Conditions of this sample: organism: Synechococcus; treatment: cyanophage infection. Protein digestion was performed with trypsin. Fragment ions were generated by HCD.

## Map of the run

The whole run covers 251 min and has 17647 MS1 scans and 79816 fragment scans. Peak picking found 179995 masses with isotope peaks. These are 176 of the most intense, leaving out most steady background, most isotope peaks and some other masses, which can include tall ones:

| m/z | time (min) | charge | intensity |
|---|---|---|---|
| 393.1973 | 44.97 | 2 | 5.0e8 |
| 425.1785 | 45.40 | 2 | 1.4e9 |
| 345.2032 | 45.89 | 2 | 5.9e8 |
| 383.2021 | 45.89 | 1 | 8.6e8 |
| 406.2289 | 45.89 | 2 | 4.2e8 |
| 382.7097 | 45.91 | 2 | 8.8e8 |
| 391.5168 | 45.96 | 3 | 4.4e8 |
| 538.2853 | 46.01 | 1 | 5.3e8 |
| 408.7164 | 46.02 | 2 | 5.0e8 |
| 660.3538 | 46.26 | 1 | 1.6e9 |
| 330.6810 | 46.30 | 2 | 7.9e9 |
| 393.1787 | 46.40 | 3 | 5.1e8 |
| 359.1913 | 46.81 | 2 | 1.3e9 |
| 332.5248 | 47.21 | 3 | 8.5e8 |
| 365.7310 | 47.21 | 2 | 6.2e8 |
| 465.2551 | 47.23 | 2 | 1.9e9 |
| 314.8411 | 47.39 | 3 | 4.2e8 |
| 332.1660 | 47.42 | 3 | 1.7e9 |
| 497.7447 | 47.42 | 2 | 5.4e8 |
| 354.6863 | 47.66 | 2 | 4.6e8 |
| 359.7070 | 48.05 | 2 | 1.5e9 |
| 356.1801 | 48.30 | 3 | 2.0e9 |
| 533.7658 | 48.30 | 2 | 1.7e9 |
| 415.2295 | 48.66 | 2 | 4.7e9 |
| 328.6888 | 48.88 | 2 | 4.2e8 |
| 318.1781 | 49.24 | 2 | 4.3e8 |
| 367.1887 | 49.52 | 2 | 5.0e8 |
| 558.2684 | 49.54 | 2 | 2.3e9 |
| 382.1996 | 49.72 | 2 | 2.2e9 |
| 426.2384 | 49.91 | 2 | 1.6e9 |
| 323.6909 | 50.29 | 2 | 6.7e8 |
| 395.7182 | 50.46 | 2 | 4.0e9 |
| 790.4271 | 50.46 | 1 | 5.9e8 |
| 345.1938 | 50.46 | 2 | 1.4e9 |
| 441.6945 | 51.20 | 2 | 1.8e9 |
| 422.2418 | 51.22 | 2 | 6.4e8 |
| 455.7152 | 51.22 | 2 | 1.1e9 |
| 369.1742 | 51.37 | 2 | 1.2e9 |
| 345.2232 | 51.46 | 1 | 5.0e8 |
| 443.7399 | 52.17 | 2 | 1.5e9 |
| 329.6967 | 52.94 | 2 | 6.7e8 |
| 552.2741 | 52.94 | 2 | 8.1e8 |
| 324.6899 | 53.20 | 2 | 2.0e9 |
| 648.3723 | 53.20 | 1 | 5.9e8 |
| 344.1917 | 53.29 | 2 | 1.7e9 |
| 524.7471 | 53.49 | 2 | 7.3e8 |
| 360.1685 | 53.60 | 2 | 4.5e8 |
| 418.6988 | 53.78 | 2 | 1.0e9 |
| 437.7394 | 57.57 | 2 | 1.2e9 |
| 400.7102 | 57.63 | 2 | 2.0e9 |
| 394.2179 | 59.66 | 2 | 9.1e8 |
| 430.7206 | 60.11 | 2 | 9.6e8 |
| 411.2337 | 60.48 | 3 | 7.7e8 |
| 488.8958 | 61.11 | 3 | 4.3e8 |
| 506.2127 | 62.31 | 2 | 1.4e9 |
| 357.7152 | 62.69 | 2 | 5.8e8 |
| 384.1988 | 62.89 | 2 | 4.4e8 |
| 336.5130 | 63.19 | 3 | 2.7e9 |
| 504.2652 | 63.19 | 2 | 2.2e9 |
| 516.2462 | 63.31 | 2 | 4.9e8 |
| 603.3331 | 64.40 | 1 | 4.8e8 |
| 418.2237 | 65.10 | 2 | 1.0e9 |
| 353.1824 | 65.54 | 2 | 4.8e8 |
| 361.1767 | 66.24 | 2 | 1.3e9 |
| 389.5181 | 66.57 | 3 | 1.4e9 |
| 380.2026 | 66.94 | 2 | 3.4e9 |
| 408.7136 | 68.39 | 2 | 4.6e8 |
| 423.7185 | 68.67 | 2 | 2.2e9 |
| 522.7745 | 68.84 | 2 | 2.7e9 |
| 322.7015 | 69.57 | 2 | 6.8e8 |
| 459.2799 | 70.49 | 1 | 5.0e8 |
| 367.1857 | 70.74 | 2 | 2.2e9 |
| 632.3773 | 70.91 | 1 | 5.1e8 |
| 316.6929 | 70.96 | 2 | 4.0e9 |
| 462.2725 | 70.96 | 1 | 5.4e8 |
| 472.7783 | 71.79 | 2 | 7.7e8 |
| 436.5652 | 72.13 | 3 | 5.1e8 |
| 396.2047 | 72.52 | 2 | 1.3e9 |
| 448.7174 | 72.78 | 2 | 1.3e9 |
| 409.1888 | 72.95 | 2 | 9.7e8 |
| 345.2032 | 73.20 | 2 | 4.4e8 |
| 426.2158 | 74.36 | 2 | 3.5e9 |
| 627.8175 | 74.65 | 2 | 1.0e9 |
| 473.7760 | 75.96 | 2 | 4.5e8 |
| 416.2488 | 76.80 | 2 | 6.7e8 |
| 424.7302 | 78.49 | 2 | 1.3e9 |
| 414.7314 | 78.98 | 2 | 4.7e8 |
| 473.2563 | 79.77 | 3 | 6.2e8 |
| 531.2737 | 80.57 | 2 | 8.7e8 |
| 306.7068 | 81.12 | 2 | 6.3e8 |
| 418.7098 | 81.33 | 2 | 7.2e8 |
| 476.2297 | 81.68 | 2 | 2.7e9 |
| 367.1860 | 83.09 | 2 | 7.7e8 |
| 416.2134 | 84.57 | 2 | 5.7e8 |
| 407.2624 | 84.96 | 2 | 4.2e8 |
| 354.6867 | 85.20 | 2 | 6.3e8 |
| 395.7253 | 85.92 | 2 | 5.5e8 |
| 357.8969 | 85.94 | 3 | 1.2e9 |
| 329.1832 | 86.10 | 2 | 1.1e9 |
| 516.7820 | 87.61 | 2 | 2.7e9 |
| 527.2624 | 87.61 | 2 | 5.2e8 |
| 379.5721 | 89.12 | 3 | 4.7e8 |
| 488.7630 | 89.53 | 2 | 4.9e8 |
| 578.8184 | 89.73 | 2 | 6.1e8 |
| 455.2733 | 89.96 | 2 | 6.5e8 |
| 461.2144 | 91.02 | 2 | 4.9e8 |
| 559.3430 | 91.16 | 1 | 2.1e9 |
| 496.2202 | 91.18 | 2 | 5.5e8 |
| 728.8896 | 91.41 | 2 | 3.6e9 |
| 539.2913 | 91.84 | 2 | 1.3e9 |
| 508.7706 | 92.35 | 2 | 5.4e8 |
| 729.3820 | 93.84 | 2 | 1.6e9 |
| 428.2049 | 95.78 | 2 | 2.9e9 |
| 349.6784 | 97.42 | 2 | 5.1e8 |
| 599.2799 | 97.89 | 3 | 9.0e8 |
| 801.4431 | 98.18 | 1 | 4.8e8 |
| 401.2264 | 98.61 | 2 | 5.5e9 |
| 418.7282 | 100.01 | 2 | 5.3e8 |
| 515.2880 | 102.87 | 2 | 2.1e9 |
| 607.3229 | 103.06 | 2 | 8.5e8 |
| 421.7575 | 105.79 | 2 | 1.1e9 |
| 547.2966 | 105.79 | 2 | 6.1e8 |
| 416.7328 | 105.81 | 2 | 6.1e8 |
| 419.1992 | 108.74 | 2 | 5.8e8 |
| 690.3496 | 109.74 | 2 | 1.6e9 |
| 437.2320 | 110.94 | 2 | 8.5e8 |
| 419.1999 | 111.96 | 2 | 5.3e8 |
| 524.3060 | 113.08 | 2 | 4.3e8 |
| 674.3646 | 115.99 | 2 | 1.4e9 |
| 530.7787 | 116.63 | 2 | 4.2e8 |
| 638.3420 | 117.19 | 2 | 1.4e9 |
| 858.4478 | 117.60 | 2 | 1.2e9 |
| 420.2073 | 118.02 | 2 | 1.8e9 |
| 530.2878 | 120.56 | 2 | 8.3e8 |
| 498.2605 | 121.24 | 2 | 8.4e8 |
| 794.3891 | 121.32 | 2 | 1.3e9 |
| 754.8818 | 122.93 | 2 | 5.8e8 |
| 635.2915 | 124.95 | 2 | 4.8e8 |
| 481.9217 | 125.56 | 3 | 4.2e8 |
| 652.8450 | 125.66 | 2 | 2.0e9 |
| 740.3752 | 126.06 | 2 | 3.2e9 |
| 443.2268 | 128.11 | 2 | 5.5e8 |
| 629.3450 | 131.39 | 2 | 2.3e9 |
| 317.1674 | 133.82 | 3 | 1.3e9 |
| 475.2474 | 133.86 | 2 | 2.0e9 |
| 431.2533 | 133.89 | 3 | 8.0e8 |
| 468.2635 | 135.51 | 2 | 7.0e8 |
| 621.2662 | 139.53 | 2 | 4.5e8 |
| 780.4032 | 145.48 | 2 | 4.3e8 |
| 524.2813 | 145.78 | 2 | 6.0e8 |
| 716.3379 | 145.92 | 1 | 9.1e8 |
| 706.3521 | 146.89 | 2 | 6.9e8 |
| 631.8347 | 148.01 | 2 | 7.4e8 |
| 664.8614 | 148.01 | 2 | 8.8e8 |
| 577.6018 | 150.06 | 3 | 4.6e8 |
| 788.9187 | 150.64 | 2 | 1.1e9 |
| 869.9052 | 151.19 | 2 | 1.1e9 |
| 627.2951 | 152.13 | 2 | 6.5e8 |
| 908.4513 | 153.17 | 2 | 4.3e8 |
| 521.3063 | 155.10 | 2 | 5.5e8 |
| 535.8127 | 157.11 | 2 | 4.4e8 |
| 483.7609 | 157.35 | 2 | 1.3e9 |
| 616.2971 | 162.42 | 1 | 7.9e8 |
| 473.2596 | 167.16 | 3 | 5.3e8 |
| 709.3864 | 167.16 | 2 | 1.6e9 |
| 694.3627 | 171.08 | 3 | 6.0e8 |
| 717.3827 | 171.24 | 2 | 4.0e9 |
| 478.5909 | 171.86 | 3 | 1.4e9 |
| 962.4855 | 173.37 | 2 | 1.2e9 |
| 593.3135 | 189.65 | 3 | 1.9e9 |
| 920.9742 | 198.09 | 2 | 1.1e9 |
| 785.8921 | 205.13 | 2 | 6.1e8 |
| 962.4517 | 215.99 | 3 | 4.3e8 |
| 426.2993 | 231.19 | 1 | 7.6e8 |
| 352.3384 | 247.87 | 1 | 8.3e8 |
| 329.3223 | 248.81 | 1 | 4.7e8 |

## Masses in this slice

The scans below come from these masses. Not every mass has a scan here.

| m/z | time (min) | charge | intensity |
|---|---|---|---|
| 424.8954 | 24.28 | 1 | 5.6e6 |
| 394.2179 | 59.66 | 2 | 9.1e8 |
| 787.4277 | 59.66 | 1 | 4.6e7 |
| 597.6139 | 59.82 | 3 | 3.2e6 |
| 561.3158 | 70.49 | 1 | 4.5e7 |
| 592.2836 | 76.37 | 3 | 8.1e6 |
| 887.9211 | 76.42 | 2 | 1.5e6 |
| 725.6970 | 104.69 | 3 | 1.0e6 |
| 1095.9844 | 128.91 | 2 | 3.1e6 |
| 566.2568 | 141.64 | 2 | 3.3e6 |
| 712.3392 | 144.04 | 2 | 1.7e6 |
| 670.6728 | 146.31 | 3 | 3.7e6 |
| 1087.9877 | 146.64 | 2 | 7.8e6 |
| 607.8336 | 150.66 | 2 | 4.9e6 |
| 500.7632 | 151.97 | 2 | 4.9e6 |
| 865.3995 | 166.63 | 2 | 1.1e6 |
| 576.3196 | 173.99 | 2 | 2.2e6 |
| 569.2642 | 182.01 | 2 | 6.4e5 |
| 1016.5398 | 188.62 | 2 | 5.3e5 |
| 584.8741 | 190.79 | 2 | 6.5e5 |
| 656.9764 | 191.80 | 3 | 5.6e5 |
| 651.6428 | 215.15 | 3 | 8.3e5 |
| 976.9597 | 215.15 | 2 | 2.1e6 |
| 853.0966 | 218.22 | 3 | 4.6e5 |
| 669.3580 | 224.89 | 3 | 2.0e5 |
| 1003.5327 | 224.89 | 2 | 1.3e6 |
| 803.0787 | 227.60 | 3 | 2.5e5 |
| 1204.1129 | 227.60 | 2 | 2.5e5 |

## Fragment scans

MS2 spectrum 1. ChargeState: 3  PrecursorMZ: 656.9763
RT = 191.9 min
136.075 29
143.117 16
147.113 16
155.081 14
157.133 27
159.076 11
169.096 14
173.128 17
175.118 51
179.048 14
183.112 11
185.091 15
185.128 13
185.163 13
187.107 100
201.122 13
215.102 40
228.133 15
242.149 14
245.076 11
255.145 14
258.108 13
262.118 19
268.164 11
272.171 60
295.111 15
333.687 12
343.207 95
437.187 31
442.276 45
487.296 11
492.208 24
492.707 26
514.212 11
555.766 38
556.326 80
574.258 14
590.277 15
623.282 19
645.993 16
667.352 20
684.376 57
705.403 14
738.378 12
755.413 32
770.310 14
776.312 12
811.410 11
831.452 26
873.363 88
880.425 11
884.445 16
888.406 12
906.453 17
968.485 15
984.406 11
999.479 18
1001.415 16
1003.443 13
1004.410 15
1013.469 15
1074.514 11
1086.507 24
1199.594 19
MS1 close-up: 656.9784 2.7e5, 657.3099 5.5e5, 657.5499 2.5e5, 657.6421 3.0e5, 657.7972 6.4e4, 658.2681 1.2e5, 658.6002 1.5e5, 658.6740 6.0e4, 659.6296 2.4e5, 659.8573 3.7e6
Rank 1: DVFNFM(+15.99)LSDEAQNVAPR (99%)
Annotated peaks: 169.096 is AP internal | 173.128 is LS-CO internal | 175.118 is y1 | 183.112 is LS-H2O internal | 187.107 is a2 | 201.122 is LS internal | 215.102 is b2 | 245.076 is DE internal | 255.145 is y2-NH3 | 262.118 is FN internal | 268.164 is VAP internal | 272.171 is y2 | 295.111 is FM(+15.99) internal | 343.207 is y3 | 442.276 is y4 | 623.282 is b5 | 667.352 is y6-NH3 | 684.376 is y6 | 738.378 is y7-NH3 | 755.413 is y7 | 770.310 is b6 | 884.445 is y8 | 999.479 is y9 | 1086.507 is y10 | 1199.594 is y11

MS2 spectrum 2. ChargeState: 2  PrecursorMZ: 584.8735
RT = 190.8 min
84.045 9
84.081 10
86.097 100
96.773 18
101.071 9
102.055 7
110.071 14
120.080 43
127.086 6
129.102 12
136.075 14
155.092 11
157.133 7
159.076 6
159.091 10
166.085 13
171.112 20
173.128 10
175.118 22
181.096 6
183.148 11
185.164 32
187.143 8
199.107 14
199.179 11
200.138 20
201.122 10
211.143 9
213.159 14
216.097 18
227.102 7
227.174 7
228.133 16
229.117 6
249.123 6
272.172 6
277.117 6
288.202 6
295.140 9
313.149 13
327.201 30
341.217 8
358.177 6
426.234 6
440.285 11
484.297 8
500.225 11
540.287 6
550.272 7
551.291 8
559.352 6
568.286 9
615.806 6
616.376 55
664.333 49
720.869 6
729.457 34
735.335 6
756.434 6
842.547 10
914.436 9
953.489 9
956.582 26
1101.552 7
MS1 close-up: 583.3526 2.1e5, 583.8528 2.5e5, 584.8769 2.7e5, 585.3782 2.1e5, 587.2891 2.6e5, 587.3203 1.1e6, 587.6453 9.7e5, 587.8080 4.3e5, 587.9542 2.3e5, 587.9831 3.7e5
Rank 1: VINLLGGTIIR (99%)
Annotated peaks: 86.097 is Imm-L/I | 175.118 is y1 | 185.164 is a2 | 213.159 is b2 | 216.097 is GGT internal | 228.133 is LGG internal | 288.202 is y2 | 327.201 is b3 | 341.217 is INL internal | 440.285 is b4 | 559.352 is y5 | 616.376 is y6 | 729.457 is y7 | 842.547 is y8 | 956.582 is y9

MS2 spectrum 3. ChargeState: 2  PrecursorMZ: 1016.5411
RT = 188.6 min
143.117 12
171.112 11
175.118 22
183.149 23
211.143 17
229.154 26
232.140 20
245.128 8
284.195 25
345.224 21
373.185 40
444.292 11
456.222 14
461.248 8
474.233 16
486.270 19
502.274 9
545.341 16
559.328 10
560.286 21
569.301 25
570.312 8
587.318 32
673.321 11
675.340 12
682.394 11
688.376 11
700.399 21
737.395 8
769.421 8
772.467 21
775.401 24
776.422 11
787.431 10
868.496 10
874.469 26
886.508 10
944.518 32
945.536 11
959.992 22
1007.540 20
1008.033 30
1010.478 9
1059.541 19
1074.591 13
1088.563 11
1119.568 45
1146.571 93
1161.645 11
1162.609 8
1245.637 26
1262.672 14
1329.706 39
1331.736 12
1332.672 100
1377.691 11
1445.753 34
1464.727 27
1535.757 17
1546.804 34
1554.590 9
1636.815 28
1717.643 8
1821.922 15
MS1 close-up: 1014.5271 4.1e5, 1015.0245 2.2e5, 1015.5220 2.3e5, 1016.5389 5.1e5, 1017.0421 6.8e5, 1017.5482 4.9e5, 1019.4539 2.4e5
Rank 1: IPFQTISVSDGDQVTVLGR (99%)
Annotated peaks: 143.117 is LG-CO internal | 171.112 is LG internal | 175.118 is y1 | 183.149 is a2 | 211.143 is b2 | 232.140 is y2 | 245.128 is PF internal | 345.224 is y3 | 373.185 is PFQ internal | 444.292 is y4 | 474.233 is PFQT internal | 486.270 is b4 | 545.341 is y5 | 569.301 is b5-H2O | 587.318 is b5 | 682.394 is b6-H2O | 700.399 is b6 | 769.421 is b7-H2O | 772.467 is y7 | 787.431 is b7 | 868.496 is b8-H2O | 886.508 is b8 | 944.518 is y9 | 959.992 is y18++ | 1007.540 is prec-H2O++ | 1008.033 is prec-NH3++ | 1059.541 is y10 | 1088.563 is b10 | 1146.571 is y11 | 1245.637 is y12 | 1332.672 is y13 | 1445.753 is y14 | 1546.804 is y15 | 1821.922 is y17

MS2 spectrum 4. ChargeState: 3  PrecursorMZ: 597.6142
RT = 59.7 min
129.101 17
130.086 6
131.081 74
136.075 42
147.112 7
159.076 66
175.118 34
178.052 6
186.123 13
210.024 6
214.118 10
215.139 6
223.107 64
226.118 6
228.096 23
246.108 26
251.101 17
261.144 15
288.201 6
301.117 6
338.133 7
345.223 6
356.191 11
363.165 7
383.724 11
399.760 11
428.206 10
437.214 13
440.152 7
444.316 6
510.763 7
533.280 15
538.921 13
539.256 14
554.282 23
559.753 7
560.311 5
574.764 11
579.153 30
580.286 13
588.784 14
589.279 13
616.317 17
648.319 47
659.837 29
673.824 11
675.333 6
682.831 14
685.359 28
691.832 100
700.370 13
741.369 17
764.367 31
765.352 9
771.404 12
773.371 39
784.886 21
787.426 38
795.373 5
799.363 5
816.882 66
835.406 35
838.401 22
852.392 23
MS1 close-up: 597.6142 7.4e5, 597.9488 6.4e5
Rank 1: SASYSTSSK(+57.02)AGM(+15.99)NTVAR (90%)
Annotated peaks: 131.081 is a2 | 136.075 is Imm-Y | 159.076 is b2 | 175.118 is y1 | 223.107 is SY-CO internal | 228.096 is b3-H2O | 246.108 is b3 | 251.101 is SY internal | 338.133 is SYS internal | 345.223 is y3 | 510.763 is y9++ | 554.282 is y10++ | 560.311 is y5 | 588.784 is y11-H2O++ | 589.279 is y11-NH3++ | 616.317 is y12-CH4SO++ | 648.319 is y12++ | 659.837 is y13-CH4SO++ | 682.831 is y13-H2O++ | 691.832 is y13++ | 700.370 is y7-CH4SO | 741.369 is y14-CH4SO++ | 764.367 is y7 | 771.404 is y8-CH4SO | 773.371 is y14++ | 784.886 is y15-CH4SO++ | 816.882 is y15++ | 835.406 is y8 | 852.392 is y16++

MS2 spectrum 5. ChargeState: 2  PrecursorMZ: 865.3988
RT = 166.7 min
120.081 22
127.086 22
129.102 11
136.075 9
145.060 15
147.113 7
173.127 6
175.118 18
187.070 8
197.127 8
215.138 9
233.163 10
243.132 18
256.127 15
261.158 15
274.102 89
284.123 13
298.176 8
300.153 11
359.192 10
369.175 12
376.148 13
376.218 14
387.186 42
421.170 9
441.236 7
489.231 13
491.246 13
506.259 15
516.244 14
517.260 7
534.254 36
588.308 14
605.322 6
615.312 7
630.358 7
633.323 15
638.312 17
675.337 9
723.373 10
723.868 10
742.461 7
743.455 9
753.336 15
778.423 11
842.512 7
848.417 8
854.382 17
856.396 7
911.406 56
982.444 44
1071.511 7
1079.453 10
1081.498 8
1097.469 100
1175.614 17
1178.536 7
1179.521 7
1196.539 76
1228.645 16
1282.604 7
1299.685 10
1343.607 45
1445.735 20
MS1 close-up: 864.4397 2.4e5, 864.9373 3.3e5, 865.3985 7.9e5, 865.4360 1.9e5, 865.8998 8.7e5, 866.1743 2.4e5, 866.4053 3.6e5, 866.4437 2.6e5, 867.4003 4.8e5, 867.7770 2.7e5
Rank 1: SGELFVDAGTDFDTQK (99%)
Annotated peaks: 120.081 is Imm-F | 129.102 is y1-H2O | 145.060 is b2 | 147.113 is y1 | 187.070 is GE internal | 215.138 is EL-CO internal | 233.163 is LF-CO internal | 243.132 is EL internal | 261.158 is LF internal | 274.102 is b3 | 300.153 is GEL internal | 359.192 is y3-NH3 | 369.175 is b4-H2O | 376.218 is y3 | 387.186 is b4 | 421.170 is GTDF internal | 491.246 is y4 | 506.259 is a5 | 516.244 is b5-H2O | 534.254 is b5 | 605.322 is a6 | 615.312 is b6-H2O | 633.323 is b6 | 638.312 is y5 | 753.336 is y6 | 854.382 is y7 | 856.396 is prec-H2O++ | 911.406 is y8 | 982.444 is y9 | 1079.453 is y10-H2O | 1097.469 is y10 | 1178.536 is y11-H2O | 1179.521 is y11-NH3 | 1196.539 is y11 | 1343.607 is y12

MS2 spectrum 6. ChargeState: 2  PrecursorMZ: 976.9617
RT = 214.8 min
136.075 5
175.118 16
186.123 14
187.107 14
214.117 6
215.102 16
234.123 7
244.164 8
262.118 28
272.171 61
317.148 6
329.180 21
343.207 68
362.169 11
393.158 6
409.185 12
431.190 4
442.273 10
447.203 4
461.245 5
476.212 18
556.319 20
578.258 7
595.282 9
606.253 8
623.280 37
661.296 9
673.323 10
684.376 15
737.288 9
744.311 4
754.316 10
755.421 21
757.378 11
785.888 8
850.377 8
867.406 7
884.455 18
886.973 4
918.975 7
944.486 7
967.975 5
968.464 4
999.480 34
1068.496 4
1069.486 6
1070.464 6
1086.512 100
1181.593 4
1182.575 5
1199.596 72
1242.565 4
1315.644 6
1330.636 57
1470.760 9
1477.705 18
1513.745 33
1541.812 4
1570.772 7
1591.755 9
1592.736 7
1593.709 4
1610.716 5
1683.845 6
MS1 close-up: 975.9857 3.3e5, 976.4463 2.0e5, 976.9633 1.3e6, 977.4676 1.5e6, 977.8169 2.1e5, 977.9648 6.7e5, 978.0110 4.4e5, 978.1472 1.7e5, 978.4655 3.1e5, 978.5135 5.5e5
Relative to scan 1, the neutral mass is about 16.00 Da lighter. The peaks in common include scan 1's y2, y3, y4, y6, y8, y9, y10 and y11. Shifted by that mass: scan 1's b6 to 754.316.
Rank 1: DVFNFMLSDEAQNVAPR (99%)
Annotated peaks: 175.118 is y1 | 186.123 is NV-CO internal | 187.107 is a2 | 214.117 is NV internal | 215.102 is b2 | 234.123 is FN-CO internal | 262.118 is FN internal | 272.171 is y2 | 343.207 is y3 | 362.169 is b3 | 393.158 is NFM internal | 409.185 is FNF internal | 442.273 is y4 | 476.212 is b4 | 556.319 is y5 | 595.282 is a5 | 606.253 is b5-NH3 | 623.280 is b5 | 684.376 is y6 | 737.288 is b6-NH3 | 754.316 is b6 | 850.377 is b7-NH3 | 867.406 is b7 | 884.455 is y8 | 999.480 is y9 | 1068.496 is y10-H2O | 1086.512 is y10 | 1181.593 is y11-H2O | 1182.575 is y11-NH3 | 1199.596 is y11 | 1330.636 is y12 | 1477.705 is y13 | 1591.755 is y14 | 1610.716 is b14

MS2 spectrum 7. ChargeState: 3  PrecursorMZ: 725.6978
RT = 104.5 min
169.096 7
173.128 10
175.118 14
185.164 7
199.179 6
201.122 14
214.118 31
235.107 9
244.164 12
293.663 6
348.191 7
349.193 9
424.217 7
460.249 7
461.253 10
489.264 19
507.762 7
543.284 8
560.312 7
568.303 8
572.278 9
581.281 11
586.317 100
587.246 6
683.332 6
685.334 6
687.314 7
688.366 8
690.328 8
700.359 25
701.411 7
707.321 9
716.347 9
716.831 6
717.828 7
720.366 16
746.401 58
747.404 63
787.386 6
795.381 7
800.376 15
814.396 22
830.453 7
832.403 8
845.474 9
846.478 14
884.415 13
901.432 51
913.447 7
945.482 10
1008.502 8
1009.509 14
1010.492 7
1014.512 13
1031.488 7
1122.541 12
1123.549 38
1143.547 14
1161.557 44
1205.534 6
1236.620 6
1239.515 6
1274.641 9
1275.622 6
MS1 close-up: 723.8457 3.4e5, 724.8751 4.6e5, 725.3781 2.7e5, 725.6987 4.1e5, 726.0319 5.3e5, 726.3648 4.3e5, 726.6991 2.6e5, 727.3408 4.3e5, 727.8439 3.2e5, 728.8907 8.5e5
Rank 1: ISTTK(+57.02)IEDSEISNNPPGSTK (65%); or something unlisted (35%)
Annotated peaks: 173.128 is a2 | 201.122 is b2 | 293.663 is y6++ | 489.264 is y5 | 507.762 is y10++ | 568.303 is y6-H2O | 572.278 is y11++ | 581.281 is b10++ | 586.317 is y6 | 683.332 is y7-NH3 | 700.359 is y7 | 701.411 is b6 | 795.381 is b14++ | 814.396 is y8 | 830.453 is b7 | 884.415 is y9-NH3 | 901.432 is y9 | 945.482 is b8 | 1014.512 is y10 | 1031.488 is y19++ | 1143.547 is y11 | 1161.557 is b10 | 1274.641 is b11

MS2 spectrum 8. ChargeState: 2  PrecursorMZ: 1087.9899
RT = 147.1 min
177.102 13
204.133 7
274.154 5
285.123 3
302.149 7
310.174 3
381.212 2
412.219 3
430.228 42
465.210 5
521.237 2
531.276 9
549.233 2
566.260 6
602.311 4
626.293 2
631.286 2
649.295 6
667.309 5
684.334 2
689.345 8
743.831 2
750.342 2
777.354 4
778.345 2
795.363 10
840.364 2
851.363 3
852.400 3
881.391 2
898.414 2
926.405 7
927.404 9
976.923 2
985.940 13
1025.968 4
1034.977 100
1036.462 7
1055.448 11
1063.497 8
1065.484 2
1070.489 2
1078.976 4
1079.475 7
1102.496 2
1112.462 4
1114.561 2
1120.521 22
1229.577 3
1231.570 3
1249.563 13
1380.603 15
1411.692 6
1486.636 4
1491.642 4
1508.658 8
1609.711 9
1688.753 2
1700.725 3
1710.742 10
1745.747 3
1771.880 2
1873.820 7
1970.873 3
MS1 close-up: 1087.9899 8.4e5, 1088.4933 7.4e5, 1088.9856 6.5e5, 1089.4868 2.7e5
Rank 1: (+57.02)-FPYTTQMEGPNYSATPEGK (80%); or something unlisted (20%)
Annotated peaks: 177.102 is a1 | 204.133 is y2 | 274.154 is a2 | 302.149 is b2 | 412.219 is y4-H2O | 430.228 is y4 | 465.210 is b3 | 531.276 is y5 | 566.260 is b4 | 602.311 is y6 | 649.295 is b5-H2O | 667.309 is b5 | 689.345 is y7 | 777.354 is b6-H2O | 778.345 is b6-NH3 | 795.363 is b6 | 852.400 is y8 | 898.414 is a7 | 926.405 is b7 | 985.940 is y18++ | 1055.448 is b8 | 1063.497 is y10 | 1078.976 is prec-H2O++ | 1079.475 is prec-NH3++ | 1112.462 is b9 | 1120.521 is y11 | 1249.563 is y12 | 1380.603 is y13 | 1486.636 is b12 | 1491.642 is y14-NH3 | 1508.658 is y14 | 1609.711 is y15 | 1710.742 is y16 | 1745.747 is b15 | 1873.820 is y17 | 1970.873 is y18

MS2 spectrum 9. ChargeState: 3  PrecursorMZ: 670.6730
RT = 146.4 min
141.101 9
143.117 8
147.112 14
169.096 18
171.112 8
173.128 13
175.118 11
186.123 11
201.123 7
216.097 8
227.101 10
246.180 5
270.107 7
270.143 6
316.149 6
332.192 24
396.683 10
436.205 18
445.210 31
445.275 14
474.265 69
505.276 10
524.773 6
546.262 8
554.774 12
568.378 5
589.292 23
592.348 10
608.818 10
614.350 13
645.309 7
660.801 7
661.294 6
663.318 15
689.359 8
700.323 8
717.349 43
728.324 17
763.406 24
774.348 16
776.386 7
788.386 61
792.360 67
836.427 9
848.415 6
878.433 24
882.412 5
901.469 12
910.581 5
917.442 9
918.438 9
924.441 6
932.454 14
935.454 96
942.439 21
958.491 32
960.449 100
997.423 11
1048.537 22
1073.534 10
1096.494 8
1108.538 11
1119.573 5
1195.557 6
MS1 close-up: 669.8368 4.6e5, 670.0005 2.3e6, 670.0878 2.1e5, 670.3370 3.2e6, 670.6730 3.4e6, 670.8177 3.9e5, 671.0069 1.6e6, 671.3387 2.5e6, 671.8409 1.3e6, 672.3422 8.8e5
Rank 1: ATK(+58.01)FPSFSQGLAQDPTTR (35%); or something unlisted (65%)
Annotated peaks: 175.118 is y1 | 474.265 is y4 | 546.262 is b10-H2O++ | 589.292 is y5 | 700.323 is y6-NH3 | 717.349 is y6 | 788.386 is y7 | 901.469 is y8 | 918.438 is b17++ | 924.441 is b8 | 958.491 is y9

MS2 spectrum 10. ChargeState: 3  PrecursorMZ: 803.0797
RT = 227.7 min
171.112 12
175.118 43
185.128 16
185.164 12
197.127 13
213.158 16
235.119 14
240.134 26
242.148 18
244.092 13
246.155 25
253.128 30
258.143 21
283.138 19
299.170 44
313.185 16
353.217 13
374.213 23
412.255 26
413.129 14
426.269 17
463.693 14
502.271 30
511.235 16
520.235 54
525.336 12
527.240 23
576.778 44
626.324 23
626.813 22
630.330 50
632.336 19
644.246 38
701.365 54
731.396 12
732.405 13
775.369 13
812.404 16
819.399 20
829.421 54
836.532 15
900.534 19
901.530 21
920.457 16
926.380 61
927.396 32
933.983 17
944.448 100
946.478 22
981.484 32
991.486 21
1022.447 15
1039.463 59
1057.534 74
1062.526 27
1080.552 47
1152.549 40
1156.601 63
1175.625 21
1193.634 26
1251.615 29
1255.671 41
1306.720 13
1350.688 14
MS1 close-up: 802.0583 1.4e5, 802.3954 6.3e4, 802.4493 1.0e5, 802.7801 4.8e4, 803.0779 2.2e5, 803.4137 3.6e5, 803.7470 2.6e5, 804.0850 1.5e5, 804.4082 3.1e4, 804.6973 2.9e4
Rank 1: QGDEVDPGQLLVVLDQAQQQAR (99%)
Annotated peaks: 175.118 is y1 | 185.164 is LV-CO internal | 213.158 is LV internal | 242.148 is QL internal | 244.092 is DQ internal | 246.155 is y2 | 283.138 is PGQ internal | 299.170 is GQL internal | 374.213 is y3 | 412.255 is GQLL internal | 413.129 is b4-NH3 | 502.271 is y4 | 630.330 is y5 | 644.246 is b6 | 701.365 is y6 | 812.404 is y7-NH3 | 829.421 is y7 | 926.380 is b9 | 944.448 is y8 | 1022.447 is b10-NH3 | 1039.463 is b10 | 1057.534 is y9 | 1152.549 is b11 | 1156.601 is y10 | 1251.615 is b12 | 1255.671 is y11 | 1350.688 is b13

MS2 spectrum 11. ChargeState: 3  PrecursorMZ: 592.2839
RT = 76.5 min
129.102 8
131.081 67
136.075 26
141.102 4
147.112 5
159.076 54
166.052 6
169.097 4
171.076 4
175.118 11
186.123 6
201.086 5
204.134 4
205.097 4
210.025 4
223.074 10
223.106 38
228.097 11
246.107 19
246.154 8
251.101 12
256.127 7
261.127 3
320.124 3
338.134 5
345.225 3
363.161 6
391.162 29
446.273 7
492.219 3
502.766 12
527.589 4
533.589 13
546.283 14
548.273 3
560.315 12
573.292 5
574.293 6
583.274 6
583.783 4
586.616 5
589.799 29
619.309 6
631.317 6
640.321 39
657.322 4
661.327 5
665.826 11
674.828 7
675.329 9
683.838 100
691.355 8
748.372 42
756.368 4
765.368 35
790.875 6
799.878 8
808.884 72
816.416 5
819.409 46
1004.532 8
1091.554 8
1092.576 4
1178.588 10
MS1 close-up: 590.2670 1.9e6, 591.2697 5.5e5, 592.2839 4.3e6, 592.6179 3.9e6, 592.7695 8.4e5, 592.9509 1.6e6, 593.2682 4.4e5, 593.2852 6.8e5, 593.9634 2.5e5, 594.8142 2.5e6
Compared with scan 4, this peptide measures about 15.99 Da lighter. Shared peaks include that scan's b2, b3, y1, y3 and y5. Moved by the same mass, divided by the ion's charge: scan 4's y7 to 748.372, y8 to 819.409, y9++ to 502.766, y10++ to 546.283, y12++ to 640.321.
Rank 1: SASYSTSSK(+57.02)AGMNTVAR (90%)
Annotated peaks: 131.081 is a2 | 136.075 is Imm-Y | 159.076 is b2 | 175.118 is y1 | 223.106 is SY-CO internal | 228.097 is b3-H2O | 246.107 is b3 | 246.154 is y2 | 251.101 is SY internal | 320.124 is SYS-H2O internal | 338.134 is SYS internal | 345.225 is y3 | 391.162 is b4-H2O | 446.273 is y4 | 502.766 is y9++ | 546.283 is y10++ | 560.315 is y5 | 589.799 is y11++ | 631.317 is y12-H2O++ | 640.321 is y12++ | 674.828 is y13-H2O++ | 675.329 is y13-NH3++ | 683.838 is y13++ | 691.355 is y6 | 748.372 is y7 | 756.368 is y14-H2O++ | 765.368 is y14++ | 799.878 is y15-H2O++ | 808.884 is y15++ | 819.409 is y8 | 1004.532 is y9 | 1091.554 is y10 | 1178.588 is y11

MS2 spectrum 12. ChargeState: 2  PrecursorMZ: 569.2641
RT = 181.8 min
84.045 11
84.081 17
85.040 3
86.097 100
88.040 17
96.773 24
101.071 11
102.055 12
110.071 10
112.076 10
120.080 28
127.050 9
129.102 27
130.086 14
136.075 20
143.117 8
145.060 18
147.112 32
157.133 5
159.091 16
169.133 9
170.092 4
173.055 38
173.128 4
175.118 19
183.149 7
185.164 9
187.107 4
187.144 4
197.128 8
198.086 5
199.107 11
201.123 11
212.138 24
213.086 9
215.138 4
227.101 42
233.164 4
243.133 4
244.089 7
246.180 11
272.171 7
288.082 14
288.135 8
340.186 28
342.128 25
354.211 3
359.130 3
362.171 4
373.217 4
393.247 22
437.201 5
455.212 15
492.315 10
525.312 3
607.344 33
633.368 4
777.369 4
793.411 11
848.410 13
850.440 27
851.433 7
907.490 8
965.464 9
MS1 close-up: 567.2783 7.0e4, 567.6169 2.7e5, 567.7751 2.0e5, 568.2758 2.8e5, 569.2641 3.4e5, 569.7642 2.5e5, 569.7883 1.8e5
Rank 1: DGDGWDVFVK (99%)
Annotated peaks: 84.081 is Imm-K-NH3 | 88.040 is a1 | 120.080 is Imm-F | 129.102 is y1-H2O | 130.086 is y1-NH3 | 145.060 is a2 | 147.112 is y1 | 159.091 is Imm-W | 173.055 is b2 | 246.180 is y2 | 288.082 is b3 | 359.130 is DGW internal | 362.171 is DVF internal | 393.247 is y3 | 492.315 is y4 | 607.344 is y5 | 793.411 is y6 | 850.440 is y7 | 965.464 is y8

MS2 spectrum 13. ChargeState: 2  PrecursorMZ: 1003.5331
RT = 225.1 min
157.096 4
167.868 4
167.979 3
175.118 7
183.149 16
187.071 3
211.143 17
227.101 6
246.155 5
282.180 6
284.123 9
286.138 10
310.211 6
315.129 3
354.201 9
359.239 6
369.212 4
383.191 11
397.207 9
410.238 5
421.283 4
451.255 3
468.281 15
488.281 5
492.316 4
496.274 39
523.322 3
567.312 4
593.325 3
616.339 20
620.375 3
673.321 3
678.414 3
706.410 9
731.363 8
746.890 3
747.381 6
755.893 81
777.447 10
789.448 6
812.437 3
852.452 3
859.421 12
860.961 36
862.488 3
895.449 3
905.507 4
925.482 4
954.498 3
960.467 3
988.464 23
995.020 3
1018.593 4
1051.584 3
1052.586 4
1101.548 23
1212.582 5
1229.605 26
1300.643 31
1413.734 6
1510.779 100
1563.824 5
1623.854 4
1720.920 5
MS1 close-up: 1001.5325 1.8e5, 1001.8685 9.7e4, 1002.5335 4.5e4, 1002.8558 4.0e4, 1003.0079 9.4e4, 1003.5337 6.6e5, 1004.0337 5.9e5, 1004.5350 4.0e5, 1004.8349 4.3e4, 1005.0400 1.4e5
Rank 1: VGEPLPLAQLEQDGAELAR (99%)
Annotated peaks: 157.096 is b2 | 175.118 is y1 | 183.149 is PL-CO internal | 187.071 is GE internal | 211.143 is PL internal | 227.101 is EP internal | 246.155 is y2 | 282.180 is PLA internal | 284.123 is GEP internal | 286.138 is b3 | 359.239 is y3 | 383.191 is b4 | 397.207 is GEPL internal | 410.238 is PLAQ internal | 468.281 is a5 | 488.281 is y4 | 492.316 is PLPLA internal | 496.274 is b5 | 523.322 is PLAQL internal | 593.325 is b6 | 616.339 is y6 | 620.375 is PLPLAQ internal | 678.414 is a7 | 706.410 is b7 | 731.363 is y7 | 746.890 is y14-H2O++ | 747.381 is y14-NH3++ | 755.893 is y14++ | 777.447 is b8 | 812.437 is y15++ | 852.452 is y16-NH3++ | 859.421 is y8 | 860.961 is y16++ | 905.507 is b9 | 925.482 is y17++ | 988.464 is y9 | 995.020 is prec-NH3++ | 1018.593 is b10 | 1101.548 is y10 | 1212.582 is y11-NH3 | 1229.605 is y11 | 1300.643 is y12 | 1413.734 is y13 | 1510.779 is y14 | 1623.854 is y15 | 1720.920 is y16

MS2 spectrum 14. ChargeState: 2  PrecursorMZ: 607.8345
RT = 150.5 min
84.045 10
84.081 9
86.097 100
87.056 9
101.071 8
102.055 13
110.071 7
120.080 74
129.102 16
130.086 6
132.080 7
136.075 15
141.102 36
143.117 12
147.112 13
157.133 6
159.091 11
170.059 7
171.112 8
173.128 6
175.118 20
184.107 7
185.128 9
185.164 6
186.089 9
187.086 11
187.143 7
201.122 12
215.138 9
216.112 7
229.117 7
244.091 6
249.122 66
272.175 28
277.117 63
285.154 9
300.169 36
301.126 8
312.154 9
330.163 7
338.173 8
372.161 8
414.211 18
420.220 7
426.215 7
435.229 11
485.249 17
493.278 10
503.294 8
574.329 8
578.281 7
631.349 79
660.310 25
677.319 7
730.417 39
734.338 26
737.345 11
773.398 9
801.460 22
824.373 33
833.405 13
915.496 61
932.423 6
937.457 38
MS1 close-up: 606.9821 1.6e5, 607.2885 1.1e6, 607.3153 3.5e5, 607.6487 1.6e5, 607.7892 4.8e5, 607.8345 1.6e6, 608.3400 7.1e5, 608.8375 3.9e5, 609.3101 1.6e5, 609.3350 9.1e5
Rank 1: LWNAVGATLNR (99%)
Annotated peaks: 86.097 is Imm-L/I | 87.056 is Imm-N | 159.091 is Imm-W | 175.118 is y1 | 272.175 is a2 | 285.154 is NAV internal | 300.169 is b2 | 414.211 is b3 | 485.249 is b4 | 503.294 is y4 | 574.329 is y5 | 631.349 is y6 | 730.417 is y7 | 801.460 is y8 | 915.496 is y9
Apparently also in the isolation window: FELSEDFQAK (2+, m/z 607.29): 147.112 is y1 | 277.117 is b2 | 493.278 is y4 | 737.345 is y6 | 824.373 is y7 | 937.457 is y8

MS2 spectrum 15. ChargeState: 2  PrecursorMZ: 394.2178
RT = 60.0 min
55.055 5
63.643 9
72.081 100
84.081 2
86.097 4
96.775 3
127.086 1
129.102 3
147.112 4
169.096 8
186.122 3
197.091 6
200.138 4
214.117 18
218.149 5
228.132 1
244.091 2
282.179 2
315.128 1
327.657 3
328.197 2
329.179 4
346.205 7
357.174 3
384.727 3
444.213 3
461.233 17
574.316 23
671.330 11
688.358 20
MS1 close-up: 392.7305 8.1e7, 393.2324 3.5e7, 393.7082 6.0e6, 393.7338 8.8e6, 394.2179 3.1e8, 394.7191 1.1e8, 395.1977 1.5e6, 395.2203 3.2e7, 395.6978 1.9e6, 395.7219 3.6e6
Rank 1: VNIDQAK (99%)
Annotated peaks: 72.081 is Imm-V | 84.081 is Imm-K-NH3 | 86.097 is Imm-L/I | 129.102 is y1-H2O | 147.112 is y1 | 186.122 is a2 | 197.091 is b2-NH3 | 200.138 is y2-H2O | 214.117 is b2 | 218.149 is y2 | 228.132 is NI internal | 244.091 is DQ internal | 315.128 is DQA internal | 328.197 is y3-H2O | 329.179 is y3-NH3 | 346.205 is y3 | 357.174 is IDQ internal | 461.233 is y4 | 574.316 is y5 | 671.330 is y6-NH3 | 688.358 is y6

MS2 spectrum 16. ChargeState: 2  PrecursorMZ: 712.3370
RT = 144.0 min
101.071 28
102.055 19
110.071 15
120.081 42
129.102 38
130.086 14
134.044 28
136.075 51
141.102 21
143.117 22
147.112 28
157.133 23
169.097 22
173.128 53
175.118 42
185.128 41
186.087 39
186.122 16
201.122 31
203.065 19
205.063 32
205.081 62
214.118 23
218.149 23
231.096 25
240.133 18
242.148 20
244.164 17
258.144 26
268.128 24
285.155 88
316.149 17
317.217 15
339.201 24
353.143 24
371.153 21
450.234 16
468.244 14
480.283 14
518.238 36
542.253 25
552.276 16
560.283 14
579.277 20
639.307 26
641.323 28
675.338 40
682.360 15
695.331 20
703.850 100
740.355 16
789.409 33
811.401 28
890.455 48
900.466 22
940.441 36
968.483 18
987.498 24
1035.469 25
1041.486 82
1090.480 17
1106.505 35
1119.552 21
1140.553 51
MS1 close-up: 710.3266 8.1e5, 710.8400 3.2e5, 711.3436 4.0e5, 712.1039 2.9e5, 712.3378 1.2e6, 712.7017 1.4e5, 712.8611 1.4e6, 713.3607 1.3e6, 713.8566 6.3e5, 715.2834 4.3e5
Rank 1: VNAEQVSSYGALAD (99%)
Annotated peaks: 101.071 is Imm-Q | 102.055 is Imm-E | 134.044 is y1 | 136.075 is Imm-Y | 186.122 is a2 | 205.081 is y2 | 214.118 is b2 | 242.148 is GAL internal | 268.128 is b3-NH3 | 285.155 is b3 | 542.253 is b5 | 641.323 is b6 | 1035.469 is b10 | 1106.505 is b11

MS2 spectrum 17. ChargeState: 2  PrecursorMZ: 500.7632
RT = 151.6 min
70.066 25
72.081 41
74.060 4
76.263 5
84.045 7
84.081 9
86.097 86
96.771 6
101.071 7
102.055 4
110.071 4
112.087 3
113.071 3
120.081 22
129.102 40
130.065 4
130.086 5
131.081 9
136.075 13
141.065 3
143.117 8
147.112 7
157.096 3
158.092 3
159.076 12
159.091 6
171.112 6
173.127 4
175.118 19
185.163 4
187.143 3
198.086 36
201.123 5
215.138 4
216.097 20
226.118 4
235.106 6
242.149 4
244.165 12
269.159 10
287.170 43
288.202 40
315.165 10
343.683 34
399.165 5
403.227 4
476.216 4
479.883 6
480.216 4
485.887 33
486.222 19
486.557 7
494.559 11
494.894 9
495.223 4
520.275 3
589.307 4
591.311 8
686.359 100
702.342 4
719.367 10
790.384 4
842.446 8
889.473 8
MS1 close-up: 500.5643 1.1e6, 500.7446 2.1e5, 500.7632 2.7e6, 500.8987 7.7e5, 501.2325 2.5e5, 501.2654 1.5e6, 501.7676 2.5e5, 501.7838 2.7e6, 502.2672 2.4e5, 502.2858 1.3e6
Rank 1: ASGVPWDLR (99%)
Annotated peaks: 70.066 is Imm-P | 72.081 is Imm-V | 86.097 is Imm-L/I | 112.087 is Imm-R-NH3 | 129.102 is GV-CO internal | 131.081 is a2 | 141.065 is b2-H2O | 157.096 is GV internal | 158.092 is y1-NH3 | 159.076 is b2 | 159.091 is Imm-W | 175.118 is y1 | 198.086 is b3-H2O | 216.097 is b3 | 287.170 is a4 | 288.202 is y2 | 315.165 is b4 | 343.683 is y5++ | 399.165 is PWD internal | 403.227 is y3 | 589.307 is y4 | 686.359 is y5 | 842.446 is y7

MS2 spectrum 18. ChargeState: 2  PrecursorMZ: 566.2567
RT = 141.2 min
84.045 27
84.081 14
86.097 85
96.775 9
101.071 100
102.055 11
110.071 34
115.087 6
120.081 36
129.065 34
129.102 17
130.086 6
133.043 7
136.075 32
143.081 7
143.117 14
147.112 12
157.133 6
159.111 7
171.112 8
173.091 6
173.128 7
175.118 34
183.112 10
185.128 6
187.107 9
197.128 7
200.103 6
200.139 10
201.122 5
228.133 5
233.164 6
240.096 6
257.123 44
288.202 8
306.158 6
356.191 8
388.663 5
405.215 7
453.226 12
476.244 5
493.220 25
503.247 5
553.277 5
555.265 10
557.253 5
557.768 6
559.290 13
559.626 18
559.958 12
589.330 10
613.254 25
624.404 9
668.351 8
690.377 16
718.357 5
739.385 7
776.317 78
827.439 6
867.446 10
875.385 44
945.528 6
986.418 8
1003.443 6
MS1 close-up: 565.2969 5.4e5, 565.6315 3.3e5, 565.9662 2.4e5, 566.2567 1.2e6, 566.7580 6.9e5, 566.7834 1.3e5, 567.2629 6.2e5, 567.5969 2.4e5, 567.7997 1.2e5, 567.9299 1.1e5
Rank 1: GAQVYC(+57.02)FMR (99%)
Annotated peaks: 84.045 is Imm-Q-NH3 | 101.071 is a2 | 120.081 is Imm-F | 129.065 is b2 | 133.043 is Imm-C(cam) | 136.075 is Imm-Y | 175.118 is y1 | 200.103 is AQ internal | 200.139 is QV-CO internal | 228.133 is QV internal | 240.096 is b3-NH3 | 257.123 is b3 | 306.158 is y2 | 356.191 is b4 | 388.663 is y5++ | 453.226 is y3 | 557.253 is prec-H2O++ | 613.254 is y4 | 776.317 is y5 | 875.385 is y6 | 986.418 is y7-NH3 | 1003.443 is y7

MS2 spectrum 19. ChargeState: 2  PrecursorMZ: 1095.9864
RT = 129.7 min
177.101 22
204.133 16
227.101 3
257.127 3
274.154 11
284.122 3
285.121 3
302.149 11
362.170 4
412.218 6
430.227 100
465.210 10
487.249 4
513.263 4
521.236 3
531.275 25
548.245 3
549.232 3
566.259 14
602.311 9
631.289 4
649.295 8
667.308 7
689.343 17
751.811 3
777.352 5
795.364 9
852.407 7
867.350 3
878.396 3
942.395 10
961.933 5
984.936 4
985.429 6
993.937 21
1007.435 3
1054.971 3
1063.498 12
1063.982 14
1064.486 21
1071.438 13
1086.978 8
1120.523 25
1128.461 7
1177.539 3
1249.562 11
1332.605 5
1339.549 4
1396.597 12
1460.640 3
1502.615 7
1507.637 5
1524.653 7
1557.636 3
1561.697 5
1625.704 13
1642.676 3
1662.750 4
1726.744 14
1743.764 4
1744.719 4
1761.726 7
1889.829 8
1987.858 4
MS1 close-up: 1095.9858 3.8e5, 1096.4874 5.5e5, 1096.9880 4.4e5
Rank 1: (+57.02)-FPYTTQM(+15.99)EGPNYSATPEGK (40%); or something unlisted (60%)
Annotated peaks: 177.101 is a1 | 204.133 is y2 | 227.101 is PE internal | 274.154 is a2 | 284.122 is EGP internal | 302.149 is b2 | 362.170 is PYT internal | 412.218 is y4-H2O | 430.227 is y4 | 465.210 is b3 | 513.263 is y5-H2O | 531.275 is y5 | 548.245 is b4-H2O | 566.259 is b4 | 602.311 is y6 | 649.295 is b5-H2O | 667.308 is b5 | 689.343 is y7 | 777.352 is b6-H2O | 795.364 is b6 | 852.407 is y8 | 878.396 is b7-CH4SO | 942.395 is b7 | 961.933 is y18-CH4SO++ | 984.936 is y18-H2O++ | 985.429 is y18-NH3++ | 993.937 is y18++ | 1063.498 is y10 | 1063.982 is prec-CH4SO++ | 1064.486 is prec-CH4SO++ 13C | 1071.438 is b8 | 1086.978 is prec-H2O++ | 1120.523 is y11 | 1128.461 is b9 | 1249.562 is y12 | 1332.605 is y13-CH4SO | 1339.549 is b11 | 1396.597 is y13 | 1502.615 is b12 | 1507.637 is y14-NH3 | 1524.653 is y14 | 1561.697 is y15-CH4SO | 1625.704 is y15 | 1642.676 is b14-H2O | 1662.750 is y16-CH4SO | 1726.744 is y16 | 1744.719 is b15-NH3 | 1761.726 is b15 | 1889.829 is y17

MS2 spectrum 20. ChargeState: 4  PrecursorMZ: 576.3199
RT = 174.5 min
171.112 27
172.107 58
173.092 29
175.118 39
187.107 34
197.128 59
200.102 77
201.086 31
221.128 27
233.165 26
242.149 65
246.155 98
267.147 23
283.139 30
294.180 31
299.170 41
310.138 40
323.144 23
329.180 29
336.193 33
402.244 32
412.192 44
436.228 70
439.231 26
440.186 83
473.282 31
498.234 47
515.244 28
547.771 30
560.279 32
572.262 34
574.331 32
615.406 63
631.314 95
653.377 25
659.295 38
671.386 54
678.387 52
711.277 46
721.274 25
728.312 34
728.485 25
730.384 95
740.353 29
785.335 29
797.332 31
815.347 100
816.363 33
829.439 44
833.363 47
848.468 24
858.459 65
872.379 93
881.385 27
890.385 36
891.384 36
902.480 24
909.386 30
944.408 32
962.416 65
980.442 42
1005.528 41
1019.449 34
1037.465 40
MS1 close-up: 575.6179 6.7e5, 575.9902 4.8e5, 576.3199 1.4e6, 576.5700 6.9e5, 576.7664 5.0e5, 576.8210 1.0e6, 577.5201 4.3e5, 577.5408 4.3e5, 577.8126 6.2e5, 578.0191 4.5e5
Rank 1: FPLKPKPEFTGLFEPTAGAVR (90%)
Annotated peaks: 175.118 is y1 | 336.193 is y7++ | 402.244 is y4 | 473.282 is y5 | 574.331 is y6 | 671.386 is y7 | 678.387 is b12++

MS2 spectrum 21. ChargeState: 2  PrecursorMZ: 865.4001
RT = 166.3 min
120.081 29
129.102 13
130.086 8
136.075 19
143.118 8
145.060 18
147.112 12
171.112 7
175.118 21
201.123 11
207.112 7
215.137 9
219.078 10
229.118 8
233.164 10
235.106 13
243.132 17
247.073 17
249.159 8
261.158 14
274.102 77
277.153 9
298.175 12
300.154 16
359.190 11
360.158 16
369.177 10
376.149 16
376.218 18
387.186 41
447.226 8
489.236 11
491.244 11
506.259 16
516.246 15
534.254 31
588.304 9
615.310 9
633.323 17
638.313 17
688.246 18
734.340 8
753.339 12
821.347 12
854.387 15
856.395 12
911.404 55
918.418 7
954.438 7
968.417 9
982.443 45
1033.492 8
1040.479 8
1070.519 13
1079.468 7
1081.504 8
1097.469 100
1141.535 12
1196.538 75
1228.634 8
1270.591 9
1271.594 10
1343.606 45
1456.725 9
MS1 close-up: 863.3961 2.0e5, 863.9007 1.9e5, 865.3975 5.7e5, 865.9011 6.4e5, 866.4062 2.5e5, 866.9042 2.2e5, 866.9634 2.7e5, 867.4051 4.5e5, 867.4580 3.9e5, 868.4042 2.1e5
Same precursor as scan 5 and at about the same time. The peaks in common include scan 5's y5, y6, y7, y8, y9, y10, y11 and y12.
Rank 1: SGELFVDAGTDFDTQK (99%)
Annotated peaks: 120.081 is Imm-F | 129.102 is y1-H2O | 130.086 is y1-NH3 | 145.060 is b2 | 147.112 is y1 | 215.137 is EL-CO internal | 233.164 is LF-CO internal | 243.132 is EL internal | 261.158 is LF internal | 274.102 is b3 | 300.154 is GEL internal | 359.190 is y3-NH3 | 369.177 is b4-H2O | 376.218 is y3 | 387.186 is b4 | 491.244 is y4 | 506.259 is a5 | 516.246 is b5-H2O | 534.254 is b5 | 615.310 is b6-H2O | 633.323 is b6 | 638.313 is y5 | 753.339 is y6 | 854.387 is y7 | 856.395 is prec-H2O++ | 911.404 is y8 | 982.443 is y9 | 1079.468 is y10-H2O | 1097.469 is y10 | 1196.538 is y11 | 1343.606 is y12

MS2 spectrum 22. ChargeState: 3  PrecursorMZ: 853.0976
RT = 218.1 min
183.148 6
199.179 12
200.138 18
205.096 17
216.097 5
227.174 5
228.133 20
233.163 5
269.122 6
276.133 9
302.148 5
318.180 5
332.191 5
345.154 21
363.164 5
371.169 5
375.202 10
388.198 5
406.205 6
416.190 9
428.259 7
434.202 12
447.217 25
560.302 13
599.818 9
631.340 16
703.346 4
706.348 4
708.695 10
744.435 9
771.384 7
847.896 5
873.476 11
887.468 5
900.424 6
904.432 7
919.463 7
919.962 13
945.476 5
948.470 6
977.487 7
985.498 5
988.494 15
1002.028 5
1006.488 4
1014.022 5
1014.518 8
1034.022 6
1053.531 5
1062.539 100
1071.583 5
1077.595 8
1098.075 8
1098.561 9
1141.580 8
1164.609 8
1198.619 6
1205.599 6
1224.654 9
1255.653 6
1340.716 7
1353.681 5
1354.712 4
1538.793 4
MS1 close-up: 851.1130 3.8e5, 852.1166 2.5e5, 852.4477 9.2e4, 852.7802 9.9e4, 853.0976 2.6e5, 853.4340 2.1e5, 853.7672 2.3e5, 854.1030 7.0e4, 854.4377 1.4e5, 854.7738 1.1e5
Rank 1: FGASAPGGTC(+57.02)LK(+57.02)EFGFTVENLVAK (35%); or something unlisted (65%)
Annotated peaks: 200.138 is y2-H2O | 205.096 is b2 | 216.097 is GAS internal | 276.133 is b3 | 345.154 is b4-H2O | 363.164 is b4 | 406.205 is a5 | 416.190 is b5-H2O | 434.202 is b5 | 948.470 is y16-NH3++ | 985.498 is y17++ | 1014.022 is y18++ | 1014.518 is y18++ 13C | 1053.531 is y19-H2O++ | 1062.539 is y19++ | 1077.595 is y10 | 1098.075 is y20++ | 1141.580 is y21++ | 1205.599 is y23++ | 1224.654 is y11 | 1353.681 is y12 | 1538.793 is y13

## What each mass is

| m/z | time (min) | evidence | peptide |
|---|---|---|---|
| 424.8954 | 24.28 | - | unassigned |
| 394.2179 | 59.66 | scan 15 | VNIDQAK |
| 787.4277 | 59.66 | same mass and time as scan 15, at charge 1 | VNIDQAK |
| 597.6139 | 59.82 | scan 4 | SASYSTSSK(+57.02)AGM(+15.99)NTVAR |
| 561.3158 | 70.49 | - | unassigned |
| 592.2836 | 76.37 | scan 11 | SASYSTSSK(+57.02)AGMNTVAR |
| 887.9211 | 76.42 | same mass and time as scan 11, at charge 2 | SASYSTSSK(+57.02)AGMNTVAR |
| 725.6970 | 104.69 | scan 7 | ISTTK(+57.02)IEDSEISNNPPGSTK (uncertain) |
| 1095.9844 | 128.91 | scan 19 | (+57.02)-FPYTTQM(+15.99)EGPNYSATPEGK (only a guess) |
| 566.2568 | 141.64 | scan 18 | GAQVYC(+57.02)FMR |
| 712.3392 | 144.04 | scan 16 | VNAEQVSSYGALAD |
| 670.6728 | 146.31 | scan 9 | ATK(+58.01)FPSFSQGLAQDPTTR (only a guess) |
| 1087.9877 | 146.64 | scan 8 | (+57.02)-FPYTTQMEGPNYSATPEGK (uncertain) |
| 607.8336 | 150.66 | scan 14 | LWNAVGATLNR |
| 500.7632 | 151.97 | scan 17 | ASGVPWDLR |
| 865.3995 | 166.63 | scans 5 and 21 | SGELFVDAGTDFDTQK |
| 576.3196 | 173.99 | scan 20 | FPLKPKPEFTGLFEPTAGAVR |
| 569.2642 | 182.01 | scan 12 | DGDGWDVFVK |
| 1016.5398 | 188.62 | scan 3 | IPFQTISVSDGDQVTVLGR |
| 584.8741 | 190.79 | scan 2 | VINLLGGTIIR |
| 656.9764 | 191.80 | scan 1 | DVFNFM(+15.99)LSDEAQNVAPR |
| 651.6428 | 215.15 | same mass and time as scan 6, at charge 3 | DVFNFMLSDEAQNVAPR |
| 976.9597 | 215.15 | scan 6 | DVFNFMLSDEAQNVAPR |
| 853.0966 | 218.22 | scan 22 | FGASAPGGTC(+57.02)LK(+57.02)EFGFTVENLVAK (only a guess) |
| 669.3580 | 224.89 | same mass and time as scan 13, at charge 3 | VGEPLPLAQLEQDGAELAR |
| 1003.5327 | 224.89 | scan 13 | VGEPLPLAQLEQDGAELAR |
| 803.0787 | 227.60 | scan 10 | QGDEVDPGQLLVVLDQAQQQAR |
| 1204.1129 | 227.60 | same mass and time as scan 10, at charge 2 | QGDEVDPGQLLVVLDQAQQQAR |